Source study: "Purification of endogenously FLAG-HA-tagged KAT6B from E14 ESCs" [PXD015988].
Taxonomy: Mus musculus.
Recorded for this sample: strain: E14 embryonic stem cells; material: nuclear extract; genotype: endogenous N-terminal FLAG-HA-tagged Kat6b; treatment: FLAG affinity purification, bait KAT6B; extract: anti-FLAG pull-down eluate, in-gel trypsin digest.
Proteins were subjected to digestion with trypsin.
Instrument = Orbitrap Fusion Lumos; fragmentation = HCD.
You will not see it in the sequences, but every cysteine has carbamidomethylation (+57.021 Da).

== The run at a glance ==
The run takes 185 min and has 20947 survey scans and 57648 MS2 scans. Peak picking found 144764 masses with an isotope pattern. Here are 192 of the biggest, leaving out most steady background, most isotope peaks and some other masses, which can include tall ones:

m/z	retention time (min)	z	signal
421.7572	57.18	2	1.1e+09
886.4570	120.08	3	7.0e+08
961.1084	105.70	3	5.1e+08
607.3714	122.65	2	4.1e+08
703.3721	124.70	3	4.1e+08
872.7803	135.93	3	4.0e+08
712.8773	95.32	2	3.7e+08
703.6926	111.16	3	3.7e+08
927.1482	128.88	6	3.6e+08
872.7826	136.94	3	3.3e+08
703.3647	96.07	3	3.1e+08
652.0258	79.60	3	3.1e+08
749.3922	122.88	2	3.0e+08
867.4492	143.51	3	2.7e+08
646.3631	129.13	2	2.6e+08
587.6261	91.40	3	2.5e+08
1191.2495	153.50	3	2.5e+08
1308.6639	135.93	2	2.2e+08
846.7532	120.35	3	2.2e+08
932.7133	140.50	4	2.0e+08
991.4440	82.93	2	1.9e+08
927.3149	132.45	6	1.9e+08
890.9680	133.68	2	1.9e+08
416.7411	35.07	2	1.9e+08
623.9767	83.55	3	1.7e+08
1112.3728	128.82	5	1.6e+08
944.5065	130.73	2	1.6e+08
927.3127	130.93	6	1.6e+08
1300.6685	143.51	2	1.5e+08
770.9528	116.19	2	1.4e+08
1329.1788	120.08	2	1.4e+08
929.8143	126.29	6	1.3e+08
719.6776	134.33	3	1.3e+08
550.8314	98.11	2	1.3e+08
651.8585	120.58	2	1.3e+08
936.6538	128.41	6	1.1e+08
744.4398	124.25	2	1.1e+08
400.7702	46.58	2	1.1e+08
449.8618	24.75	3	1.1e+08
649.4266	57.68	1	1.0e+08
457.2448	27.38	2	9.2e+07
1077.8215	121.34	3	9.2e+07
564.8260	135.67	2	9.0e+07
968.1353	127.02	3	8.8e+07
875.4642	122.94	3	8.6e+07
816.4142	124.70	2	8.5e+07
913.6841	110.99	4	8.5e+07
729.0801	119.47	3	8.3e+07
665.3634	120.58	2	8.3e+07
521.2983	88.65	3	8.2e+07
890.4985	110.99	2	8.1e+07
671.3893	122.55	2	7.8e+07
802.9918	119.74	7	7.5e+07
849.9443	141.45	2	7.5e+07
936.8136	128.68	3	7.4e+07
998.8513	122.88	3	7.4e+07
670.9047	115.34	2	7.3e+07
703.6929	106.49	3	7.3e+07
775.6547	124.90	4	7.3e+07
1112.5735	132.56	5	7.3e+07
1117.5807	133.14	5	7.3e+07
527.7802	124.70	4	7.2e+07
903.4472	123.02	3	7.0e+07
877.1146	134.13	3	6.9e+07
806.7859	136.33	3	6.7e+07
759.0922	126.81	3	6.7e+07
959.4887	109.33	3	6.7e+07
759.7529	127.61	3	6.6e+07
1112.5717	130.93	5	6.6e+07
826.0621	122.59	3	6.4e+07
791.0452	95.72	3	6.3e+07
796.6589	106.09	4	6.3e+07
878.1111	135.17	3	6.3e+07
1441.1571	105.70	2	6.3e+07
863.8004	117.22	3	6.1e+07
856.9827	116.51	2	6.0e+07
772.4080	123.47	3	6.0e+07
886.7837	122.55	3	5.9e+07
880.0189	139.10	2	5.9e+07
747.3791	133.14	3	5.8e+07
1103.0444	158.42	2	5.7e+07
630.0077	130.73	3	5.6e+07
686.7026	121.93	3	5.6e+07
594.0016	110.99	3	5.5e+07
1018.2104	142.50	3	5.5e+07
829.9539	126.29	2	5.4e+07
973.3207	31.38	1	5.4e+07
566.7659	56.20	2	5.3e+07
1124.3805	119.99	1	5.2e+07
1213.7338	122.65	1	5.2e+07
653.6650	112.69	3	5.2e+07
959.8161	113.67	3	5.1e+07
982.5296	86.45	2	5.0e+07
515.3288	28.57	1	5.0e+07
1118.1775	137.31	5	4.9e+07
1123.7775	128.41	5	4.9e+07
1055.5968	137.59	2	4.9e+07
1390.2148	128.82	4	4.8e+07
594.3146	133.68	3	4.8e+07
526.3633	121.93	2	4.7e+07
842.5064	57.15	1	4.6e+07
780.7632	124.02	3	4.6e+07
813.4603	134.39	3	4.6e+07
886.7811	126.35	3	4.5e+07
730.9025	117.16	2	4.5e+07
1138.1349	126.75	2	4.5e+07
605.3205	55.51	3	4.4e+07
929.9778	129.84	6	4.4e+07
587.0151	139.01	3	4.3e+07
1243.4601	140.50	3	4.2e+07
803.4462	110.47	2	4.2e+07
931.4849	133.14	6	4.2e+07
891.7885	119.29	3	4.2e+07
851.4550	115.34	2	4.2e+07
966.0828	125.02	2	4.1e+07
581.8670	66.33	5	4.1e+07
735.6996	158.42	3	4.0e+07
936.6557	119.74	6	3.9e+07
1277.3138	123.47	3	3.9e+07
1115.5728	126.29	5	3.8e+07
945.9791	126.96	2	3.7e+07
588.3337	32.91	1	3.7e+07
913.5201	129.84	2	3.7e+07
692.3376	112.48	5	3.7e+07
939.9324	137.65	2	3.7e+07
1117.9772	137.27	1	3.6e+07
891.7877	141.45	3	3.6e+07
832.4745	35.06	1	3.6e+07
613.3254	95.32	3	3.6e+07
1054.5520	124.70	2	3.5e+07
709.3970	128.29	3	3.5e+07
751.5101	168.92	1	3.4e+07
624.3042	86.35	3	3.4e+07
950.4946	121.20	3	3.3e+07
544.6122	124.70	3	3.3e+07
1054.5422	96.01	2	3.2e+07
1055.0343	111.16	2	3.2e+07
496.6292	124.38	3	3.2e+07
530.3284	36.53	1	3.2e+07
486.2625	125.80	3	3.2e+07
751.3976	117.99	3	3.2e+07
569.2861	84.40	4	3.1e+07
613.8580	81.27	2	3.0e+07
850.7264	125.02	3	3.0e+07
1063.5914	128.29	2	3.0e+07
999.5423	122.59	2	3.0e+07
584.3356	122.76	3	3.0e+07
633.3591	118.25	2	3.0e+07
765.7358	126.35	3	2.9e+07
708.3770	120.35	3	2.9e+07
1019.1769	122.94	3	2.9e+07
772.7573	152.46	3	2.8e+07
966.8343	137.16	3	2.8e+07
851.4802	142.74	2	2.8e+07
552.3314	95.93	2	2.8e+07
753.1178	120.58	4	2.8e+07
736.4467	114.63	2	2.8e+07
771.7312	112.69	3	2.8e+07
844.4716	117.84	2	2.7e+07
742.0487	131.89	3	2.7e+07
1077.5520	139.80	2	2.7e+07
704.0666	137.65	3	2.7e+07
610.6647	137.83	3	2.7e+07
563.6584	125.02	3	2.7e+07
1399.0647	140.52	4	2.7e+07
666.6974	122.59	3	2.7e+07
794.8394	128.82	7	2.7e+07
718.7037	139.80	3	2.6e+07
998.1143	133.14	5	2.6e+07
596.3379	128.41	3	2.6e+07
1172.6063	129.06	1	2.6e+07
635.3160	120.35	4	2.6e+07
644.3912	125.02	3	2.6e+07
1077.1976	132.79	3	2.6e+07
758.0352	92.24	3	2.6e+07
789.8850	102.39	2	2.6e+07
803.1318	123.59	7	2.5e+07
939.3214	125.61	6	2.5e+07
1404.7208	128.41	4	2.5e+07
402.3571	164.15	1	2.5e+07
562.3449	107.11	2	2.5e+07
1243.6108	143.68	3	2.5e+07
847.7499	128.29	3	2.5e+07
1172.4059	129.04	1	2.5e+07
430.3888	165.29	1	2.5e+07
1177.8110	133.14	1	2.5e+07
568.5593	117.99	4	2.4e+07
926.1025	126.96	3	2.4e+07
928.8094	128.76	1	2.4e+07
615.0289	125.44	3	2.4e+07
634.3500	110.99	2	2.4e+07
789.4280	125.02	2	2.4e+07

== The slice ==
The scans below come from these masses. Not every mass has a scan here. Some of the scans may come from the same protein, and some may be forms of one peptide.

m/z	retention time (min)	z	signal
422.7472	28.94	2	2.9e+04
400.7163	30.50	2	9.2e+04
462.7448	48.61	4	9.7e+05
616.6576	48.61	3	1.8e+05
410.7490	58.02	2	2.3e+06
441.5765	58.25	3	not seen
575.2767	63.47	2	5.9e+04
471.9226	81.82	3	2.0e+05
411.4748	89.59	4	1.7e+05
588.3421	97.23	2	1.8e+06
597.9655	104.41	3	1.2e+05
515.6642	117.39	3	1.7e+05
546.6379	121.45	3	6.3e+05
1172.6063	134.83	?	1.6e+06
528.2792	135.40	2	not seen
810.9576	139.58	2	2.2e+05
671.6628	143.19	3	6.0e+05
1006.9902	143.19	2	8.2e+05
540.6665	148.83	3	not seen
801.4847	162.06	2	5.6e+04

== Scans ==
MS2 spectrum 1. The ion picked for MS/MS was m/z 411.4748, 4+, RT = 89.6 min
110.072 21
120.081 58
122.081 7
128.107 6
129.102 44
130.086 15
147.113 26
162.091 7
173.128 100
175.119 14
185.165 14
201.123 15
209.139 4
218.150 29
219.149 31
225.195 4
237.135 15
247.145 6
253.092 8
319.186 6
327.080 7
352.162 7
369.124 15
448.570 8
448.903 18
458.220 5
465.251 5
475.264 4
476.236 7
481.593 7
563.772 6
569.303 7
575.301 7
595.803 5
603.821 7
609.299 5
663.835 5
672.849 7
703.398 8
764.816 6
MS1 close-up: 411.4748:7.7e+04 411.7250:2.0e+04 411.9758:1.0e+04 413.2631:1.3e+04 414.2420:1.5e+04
Best candidate: SLVHDLFQKVEEAK
Probability correct: 99%
Source protein: Structural maintenance of chromosomes protein 4 (Smc4, Q8CG47)
Marked peaks: 110.072 is immonium H, 120.081 is immonium F, 129.102 is y1-H2O, 130.086 is y1-NH3, 147.113 is y1, 173.128 is a2, 201.123 is b2, 209.139 is internal VH-CO, 218.150 is y2, 237.135 is internal VH, 253.092 is internal HD, 352.162 is internal VHD, 448.570 is y11+++, 458.220 is y4-H2O, 476.236 is y4, 481.593 is y12+++, 575.301 is y5, 603.821 is y10++, 663.835 is y11-NH3++, 703.398 is y6

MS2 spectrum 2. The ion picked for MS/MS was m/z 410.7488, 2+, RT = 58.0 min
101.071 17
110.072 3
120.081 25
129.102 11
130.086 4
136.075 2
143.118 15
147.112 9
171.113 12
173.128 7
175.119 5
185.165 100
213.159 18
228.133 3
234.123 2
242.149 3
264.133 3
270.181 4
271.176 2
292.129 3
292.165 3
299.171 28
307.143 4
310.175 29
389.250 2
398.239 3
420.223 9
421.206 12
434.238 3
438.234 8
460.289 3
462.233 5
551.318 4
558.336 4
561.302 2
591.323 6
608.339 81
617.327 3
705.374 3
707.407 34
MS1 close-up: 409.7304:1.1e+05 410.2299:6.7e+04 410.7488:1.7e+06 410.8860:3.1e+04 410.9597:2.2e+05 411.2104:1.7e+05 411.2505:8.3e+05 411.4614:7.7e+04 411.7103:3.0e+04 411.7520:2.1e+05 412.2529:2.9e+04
Best candidate: no reliable match

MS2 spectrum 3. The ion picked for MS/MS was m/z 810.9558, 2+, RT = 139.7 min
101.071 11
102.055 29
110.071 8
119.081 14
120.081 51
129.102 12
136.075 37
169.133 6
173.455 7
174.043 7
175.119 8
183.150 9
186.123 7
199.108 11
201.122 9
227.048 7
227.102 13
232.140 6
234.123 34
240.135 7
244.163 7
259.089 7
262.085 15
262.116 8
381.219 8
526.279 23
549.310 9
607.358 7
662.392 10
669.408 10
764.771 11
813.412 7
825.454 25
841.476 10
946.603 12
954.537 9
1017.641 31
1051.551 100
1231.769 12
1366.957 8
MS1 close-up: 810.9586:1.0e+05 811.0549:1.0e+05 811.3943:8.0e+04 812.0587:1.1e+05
Best candidate: TCQTIALLIYLVGR
Probability correct: 99%
Source protein: Chromodomain-helicase-DNA-binding protein 1-like (Chd1l, Q9CXF7)
Marked peaks: 101.071 is immonium Q, 136.075 is immonium Y, 175.119 is y1, 232.140 is y2, 262.085 is b2, 607.358 is y5, 946.603 is y8, 1017.641 is y9, 1231.769 is y11

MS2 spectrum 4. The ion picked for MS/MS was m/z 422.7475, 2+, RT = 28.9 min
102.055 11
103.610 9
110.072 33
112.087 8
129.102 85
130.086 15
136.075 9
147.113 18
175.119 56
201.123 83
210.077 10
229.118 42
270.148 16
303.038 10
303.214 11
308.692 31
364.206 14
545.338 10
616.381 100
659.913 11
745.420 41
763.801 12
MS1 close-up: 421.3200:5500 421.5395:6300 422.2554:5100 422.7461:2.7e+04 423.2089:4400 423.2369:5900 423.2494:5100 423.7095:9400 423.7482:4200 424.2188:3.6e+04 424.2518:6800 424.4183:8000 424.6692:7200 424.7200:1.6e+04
Best candidate: VEAEIKR
Probability correct: 90%
Also possible: EVAELRK (prob. 5%)
Source protein: Structural maintenance of chromosomes protein 4 (Smc4, Q8CG47)
Marked peaks, taking the likeliest candidate: 102.055 is immonium E, 112.087 is immonium R-NH3, 175.119 is y1, 201.123 is a2, 229.118 is b2, 303.214 is y2, 308.692 is y5++, 364.206 is y6-H2O++, 545.338 is y4, 616.381 is y5, 745.420 is y6

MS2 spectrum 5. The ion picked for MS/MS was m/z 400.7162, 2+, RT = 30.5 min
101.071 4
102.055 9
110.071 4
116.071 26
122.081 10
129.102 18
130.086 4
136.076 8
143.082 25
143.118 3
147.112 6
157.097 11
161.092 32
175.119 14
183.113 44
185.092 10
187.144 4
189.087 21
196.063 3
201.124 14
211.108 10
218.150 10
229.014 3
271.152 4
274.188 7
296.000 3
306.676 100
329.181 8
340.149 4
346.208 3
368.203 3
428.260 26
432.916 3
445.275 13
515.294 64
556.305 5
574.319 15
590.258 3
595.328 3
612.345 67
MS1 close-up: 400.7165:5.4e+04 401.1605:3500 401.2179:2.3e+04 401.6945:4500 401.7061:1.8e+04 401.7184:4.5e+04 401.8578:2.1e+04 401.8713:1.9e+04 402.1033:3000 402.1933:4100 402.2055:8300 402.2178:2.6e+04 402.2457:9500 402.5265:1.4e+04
Best candidate: STPSGPVR
Probability correct: 99%
Source protein: RNA binding motif protein, X-linked-like-1 (Rbmxl1, Q91VM5)
Marked peaks: 157.097 is internal PS-CO, 161.092 is a2, 175.119 is y1, 185.092 is internal PS, 189.087 is b2, 274.188 is y2, 306.676 is y6++, 428.260 is y4, 515.294 is y5, 612.345 is y6

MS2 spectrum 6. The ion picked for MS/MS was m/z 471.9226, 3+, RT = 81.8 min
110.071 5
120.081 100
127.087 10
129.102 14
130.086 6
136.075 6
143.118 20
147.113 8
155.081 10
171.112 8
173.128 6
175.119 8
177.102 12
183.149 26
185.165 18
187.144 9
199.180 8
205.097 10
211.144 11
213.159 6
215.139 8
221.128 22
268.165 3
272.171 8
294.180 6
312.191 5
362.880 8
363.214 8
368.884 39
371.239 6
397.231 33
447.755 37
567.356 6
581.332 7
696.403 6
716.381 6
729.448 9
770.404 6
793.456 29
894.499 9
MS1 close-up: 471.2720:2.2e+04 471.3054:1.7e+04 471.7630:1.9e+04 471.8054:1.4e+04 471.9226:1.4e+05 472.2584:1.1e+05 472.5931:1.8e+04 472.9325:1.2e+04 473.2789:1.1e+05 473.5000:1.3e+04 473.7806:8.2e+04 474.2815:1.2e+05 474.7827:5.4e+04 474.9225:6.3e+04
Best candidate: none found

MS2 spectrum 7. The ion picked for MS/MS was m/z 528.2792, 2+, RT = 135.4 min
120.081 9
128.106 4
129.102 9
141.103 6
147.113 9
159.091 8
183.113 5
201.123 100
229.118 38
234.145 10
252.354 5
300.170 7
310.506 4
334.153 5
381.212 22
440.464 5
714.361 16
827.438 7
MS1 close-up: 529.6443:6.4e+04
Best candidate: DLLWFFSK
Probability correct: 99%
Source protein: Sterol O-acyltransferase 1 (Soat1, Q61263)
Marked peaks: 120.081 is immonium F, 129.102 is y1-H2O, 147.113 is y1, 159.091 is immonium W, 201.123 is a2, 229.118 is b2, 234.145 is y2, 300.170 is internal LW, 334.153 is internal WF, 381.212 is y3, 714.361 is y5, 827.438 is y6

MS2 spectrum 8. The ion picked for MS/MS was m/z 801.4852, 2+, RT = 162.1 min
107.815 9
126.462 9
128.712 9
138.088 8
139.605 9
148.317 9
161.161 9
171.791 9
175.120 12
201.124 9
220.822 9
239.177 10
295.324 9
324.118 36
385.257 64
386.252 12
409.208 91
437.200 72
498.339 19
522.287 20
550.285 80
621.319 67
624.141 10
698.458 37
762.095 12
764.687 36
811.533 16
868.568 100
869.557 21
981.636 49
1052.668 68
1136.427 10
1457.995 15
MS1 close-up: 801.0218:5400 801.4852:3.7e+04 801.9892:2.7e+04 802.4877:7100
Best candidate: [Gln->pyro-Glu]-QPDLLAIGLSIIPIR
Probability correct: 99%
Source protein: DNA repair protein complementing XP-C cells homolog (Xpc, P51612)
Marked peaks: 175.120 is y1, 201.124 is internal LS, 324.118 is b3, 385.257 is y3, 409.208 is a4, 437.200 is b4, 498.339 is y4, 522.287 is a5, 550.285 is b5, 621.319 is b6, 698.458 is y6, 811.533 is y7, 868.568 is y8, 981.636 is y9, 1052.668 is y10

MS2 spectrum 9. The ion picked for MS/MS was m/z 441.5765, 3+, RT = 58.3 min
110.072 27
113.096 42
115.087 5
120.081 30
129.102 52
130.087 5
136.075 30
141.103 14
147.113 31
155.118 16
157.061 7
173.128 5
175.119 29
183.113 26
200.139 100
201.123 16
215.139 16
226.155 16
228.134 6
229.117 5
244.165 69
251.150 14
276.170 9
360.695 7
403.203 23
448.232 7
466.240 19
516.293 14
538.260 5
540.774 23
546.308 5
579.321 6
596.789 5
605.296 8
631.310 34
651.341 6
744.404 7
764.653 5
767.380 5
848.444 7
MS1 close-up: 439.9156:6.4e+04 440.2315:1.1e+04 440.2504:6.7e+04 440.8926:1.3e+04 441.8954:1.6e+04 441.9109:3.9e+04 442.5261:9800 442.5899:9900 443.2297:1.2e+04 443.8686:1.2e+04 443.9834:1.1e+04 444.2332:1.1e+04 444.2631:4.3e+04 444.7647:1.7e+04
Best candidate: LHNTIIDINNR
Probability correct: 99%
Source protein: Structural maintenance of chromosomes protein 4 (Smc4, Q8CG47)
Marked peaks: 110.072 is immonium H, 175.119 is y1, 251.150 is b2, 403.203 is y3, 448.232 is b4-H2O, 466.240 is b4, 516.293 is y4, 579.321 is b5, 631.310 is y5, 744.404 is y6

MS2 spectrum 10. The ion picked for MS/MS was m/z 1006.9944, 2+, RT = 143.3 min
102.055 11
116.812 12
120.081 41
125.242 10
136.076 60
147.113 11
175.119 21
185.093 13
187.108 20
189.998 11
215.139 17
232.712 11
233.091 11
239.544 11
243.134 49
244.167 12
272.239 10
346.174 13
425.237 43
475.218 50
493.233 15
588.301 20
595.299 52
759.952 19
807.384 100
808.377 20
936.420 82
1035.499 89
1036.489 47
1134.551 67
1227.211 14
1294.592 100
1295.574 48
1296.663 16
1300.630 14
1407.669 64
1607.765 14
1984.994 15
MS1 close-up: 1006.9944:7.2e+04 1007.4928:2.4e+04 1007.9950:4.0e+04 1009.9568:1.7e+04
Best candidate: ELYSLLCVVEPDLFCR
Probability correct: 99%
Source protein: Chromodomain-helicase-DNA-binding protein 1-like (Chd1l, Q9CXF7)
Marked peaks: 102.055 is a1, 120.081 is immonium F, 136.076 is immonium Y, 175.119 is y1, 215.139 is a2, 243.134 is b2, 425.237 is internal VVEP, 475.218 is b4-H2O, 493.233 is b4, 588.301 is b5-H2O, 595.299 is y4, 807.384 is y6, 936.420 is y7, 1035.499 is y8, 1134.551 is y9, 1294.592 is y10, 1407.669 is y11, 1607.765 is y13

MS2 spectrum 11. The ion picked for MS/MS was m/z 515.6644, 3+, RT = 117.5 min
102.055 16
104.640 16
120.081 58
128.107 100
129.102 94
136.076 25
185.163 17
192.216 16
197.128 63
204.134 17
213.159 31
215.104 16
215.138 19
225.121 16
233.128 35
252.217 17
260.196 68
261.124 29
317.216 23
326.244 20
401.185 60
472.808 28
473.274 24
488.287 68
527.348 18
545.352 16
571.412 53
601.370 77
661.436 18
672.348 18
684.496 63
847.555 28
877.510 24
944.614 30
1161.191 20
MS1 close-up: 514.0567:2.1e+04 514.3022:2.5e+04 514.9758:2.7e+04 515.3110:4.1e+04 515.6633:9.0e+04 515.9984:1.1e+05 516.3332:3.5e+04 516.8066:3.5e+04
Best candidate: KYPVLPYLVLVLK
Probability correct: 99%
Source protein: Terminal nucleotidyltransferase 4B (Tent4b, Q68ED3)
Marked peaks: 129.102 is y1-H2O, 136.076 is immonium Y, 260.196 is y2, 326.244 is internal LVL, 472.808 is y8++, 473.274 is internal YPVL, 488.287 is b4, 571.412 is y5, 601.370 is b5, 684.496 is y6, 847.555 is y7, 944.614 is y8

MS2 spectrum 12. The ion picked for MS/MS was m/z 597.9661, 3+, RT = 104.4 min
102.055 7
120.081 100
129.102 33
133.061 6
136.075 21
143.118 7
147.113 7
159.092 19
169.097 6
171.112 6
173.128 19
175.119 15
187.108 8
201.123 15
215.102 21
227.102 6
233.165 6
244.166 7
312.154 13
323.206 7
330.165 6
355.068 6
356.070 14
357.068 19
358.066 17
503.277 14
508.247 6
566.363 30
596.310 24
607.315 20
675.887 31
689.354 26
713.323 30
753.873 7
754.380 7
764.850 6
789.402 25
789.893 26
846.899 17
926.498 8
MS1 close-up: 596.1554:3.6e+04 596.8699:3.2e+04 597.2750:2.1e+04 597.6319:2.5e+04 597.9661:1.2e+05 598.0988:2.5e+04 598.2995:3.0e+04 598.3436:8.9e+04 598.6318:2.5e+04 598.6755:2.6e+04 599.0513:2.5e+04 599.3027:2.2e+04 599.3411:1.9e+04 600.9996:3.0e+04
Best candidate: VDAEWWAETLRPYR
Probability correct: 99%
Source protein: DNA repair protein complementing XP-C cells homolog (Xpc, P51612)
Marked peaks: 102.055 is immonium E, 136.075 is immonium Y, 159.092 is immonium W, 175.119 is y1, 187.108 is a2, 215.102 is b2, 503.277 is y8++, 596.310 is y9++, 689.354 is y10++, 753.873 is y11++, 754.380 is y11++ isotope, 789.402 is y12++, 846.899 is y13++

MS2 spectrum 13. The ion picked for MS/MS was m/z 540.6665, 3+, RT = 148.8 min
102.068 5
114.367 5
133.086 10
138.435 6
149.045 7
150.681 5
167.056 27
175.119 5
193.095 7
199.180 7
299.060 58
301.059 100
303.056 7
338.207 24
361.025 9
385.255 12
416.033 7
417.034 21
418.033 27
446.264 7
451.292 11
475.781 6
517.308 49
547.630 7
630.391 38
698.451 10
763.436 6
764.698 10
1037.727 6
Best candidate: QPDLLAIGLSIIPIR selected as M+1
Probability correct: 30%
Source protein: DNA repair protein complementing XP-C cells homolog (Xpc, P51612), if the peptide is right
Marked peaks: 175.119 is y1, 385.255 is y3, 698.451 is y6

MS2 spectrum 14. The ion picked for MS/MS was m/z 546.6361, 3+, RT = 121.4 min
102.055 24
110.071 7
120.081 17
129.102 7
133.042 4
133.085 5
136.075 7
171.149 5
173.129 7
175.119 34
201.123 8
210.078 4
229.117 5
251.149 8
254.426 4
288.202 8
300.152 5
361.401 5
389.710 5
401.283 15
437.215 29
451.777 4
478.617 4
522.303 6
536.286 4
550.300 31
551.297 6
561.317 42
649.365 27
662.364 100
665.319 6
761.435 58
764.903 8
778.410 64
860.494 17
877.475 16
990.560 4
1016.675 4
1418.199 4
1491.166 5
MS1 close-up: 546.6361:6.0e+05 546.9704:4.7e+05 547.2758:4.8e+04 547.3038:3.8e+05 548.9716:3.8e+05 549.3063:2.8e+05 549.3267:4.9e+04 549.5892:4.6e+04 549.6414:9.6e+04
Best candidate: LHDAIVEVVTCLLR
Probability correct: 90%
Source protein: Dynamin-1-like protein (Dnm1l, Q8K1M6)
Marked peaks: 102.055 is immonium E, 110.071 is immonium H, 133.042 is immonium C(cam), 173.129 is internal VT-CO, 175.119 is y1, 201.123 is internal VT, 229.117 is internal VE, 251.149 is b2, 288.202 is y2, 300.152 is internal DAI, 389.710 is b7++, 401.283 is y3, 437.215 is b4, 522.303 is a5, 550.300 is b5, 561.317 is y4, 649.365 is b6, 662.364 is y5, 761.435 is y6, 778.410 is b7, 860.494 is y7, 877.475 is b8

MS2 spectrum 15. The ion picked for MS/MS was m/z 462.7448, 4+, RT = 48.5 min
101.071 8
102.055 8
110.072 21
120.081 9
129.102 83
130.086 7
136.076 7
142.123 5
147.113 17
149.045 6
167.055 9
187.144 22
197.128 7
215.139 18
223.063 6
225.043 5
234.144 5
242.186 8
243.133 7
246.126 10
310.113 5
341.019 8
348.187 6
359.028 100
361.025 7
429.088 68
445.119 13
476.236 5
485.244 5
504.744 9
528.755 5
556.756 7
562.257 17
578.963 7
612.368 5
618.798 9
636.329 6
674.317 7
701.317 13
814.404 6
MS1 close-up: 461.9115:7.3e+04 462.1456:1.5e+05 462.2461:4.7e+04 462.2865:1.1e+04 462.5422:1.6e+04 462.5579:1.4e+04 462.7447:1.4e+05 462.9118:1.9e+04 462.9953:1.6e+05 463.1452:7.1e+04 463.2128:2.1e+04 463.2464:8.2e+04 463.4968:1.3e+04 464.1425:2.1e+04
Best candidate: LKLEQIDGHISEHNSK
Probability correct: 99%
Source protein: Structural maintenance of chromosomes protein 4 (Smc4, Q8CG47)
Marked peaks: 101.071 is immonium Q, 102.055 is immonium E, 110.072 is immonium H, 129.102 is y1-H2O, 130.086 is y1-NH3, 147.113 is y1, 234.144 is y2, 242.186 is b2, 310.113 is internal DGH, 348.187 is y3, 476.236 is y8++, 485.244 is y4, 504.744 is y9++, 562.257 is y10++, 578.963 is y15+++, 612.368 is b5, 618.798 is y11++, 674.317 is y12-NH3++, 701.317 is y6, 814.404 is y7

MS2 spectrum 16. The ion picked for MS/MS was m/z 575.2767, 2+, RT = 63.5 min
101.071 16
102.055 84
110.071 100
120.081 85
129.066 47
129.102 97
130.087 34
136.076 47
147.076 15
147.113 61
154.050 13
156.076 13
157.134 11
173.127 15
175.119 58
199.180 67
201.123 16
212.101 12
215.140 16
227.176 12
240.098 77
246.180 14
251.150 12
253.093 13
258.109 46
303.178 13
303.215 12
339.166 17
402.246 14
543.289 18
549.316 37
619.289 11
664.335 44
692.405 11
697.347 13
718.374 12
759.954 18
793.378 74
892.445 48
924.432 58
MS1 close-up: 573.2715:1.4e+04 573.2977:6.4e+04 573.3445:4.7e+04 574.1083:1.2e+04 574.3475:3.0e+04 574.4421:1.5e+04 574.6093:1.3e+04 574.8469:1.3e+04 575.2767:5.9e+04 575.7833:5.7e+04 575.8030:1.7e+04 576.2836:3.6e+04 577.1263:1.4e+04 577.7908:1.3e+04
Best candidate: EQVEDFVQR
Probability correct: 90%
Source protein: Chromodomain-helicase-DNA-binding protein 1-like (Chd1l, Q9CXF7)
Marked peaks: 101.071 is immonium Q, 102.055 is a1, 120.081 is immonium F, 175.119 is y1, 240.098 is b2-H2O, 258.109 is b2, 303.178 is y2, 339.166 is b3-H2O, 402.246 is y3, 549.316 is y4, 664.335 is y5, 793.378 is y6, 892.445 is y7

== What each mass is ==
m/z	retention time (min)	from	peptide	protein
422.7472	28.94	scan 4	VEAEIKR	Smc4
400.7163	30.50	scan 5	STPSGPVR	Rbmxl1
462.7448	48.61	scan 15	LKLEQIDGHISEHNSK	Smc4
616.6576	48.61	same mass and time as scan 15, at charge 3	LKLEQIDGHISEHNSK	Smc4
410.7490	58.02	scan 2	not assigned	-
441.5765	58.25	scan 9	LHNTIIDINNR	Smc4
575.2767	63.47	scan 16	EQVEDFVQR	Chd1l
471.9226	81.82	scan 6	not assigned	-
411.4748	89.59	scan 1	SLVHDLFQKVEEAK	Smc4
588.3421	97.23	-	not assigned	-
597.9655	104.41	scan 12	VDAEWWAETLRPYR	Xpc
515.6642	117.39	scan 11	KYPVLPYLVLVLK	Tent4b
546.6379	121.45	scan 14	LHDAIVEVVTCLLR	Dnm1l
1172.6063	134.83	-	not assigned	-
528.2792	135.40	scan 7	DLLWFFSK	Soat1
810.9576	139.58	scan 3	TCQTIALLIYLVGR	Chd1l
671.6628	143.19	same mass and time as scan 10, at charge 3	ELYSLLCVVEPDLFCR	Chd1l
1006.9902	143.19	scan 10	ELYSLLCVVEPDLFCR	Chd1l
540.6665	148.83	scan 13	QPDLLAIGLSIIPIR selected as M+1 (only a guess)	Xpc, if the peptide is right
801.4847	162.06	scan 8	[Gln->pyro-Glu]-QPDLLAIGLSIIPIR	Xpc

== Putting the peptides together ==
- Scans 1, 4, 9 and 15: 4 peptides of Structural maintenance of chromosomes protein 4 (Smc4, Q8CG47). These scans cover residues 572-585, 878-895 and 1014-1029 of its 1286 residues.
- Scans 3, 10 and 16: 3 peptides of Chromodomain-helicase-DNA-binding protein 1-like (Chd1l, Q9CXF7). These scans cover residues 72-85 and 206-230 of its 900 residues.
- Scans 8 and 12: 2 peptides of DNA repair protein complementing XP-C cells homolog (Xpc, P51612). These scans cover residues 222-236 and 591-604 of its 930 residues. Scan 13 may belong here too.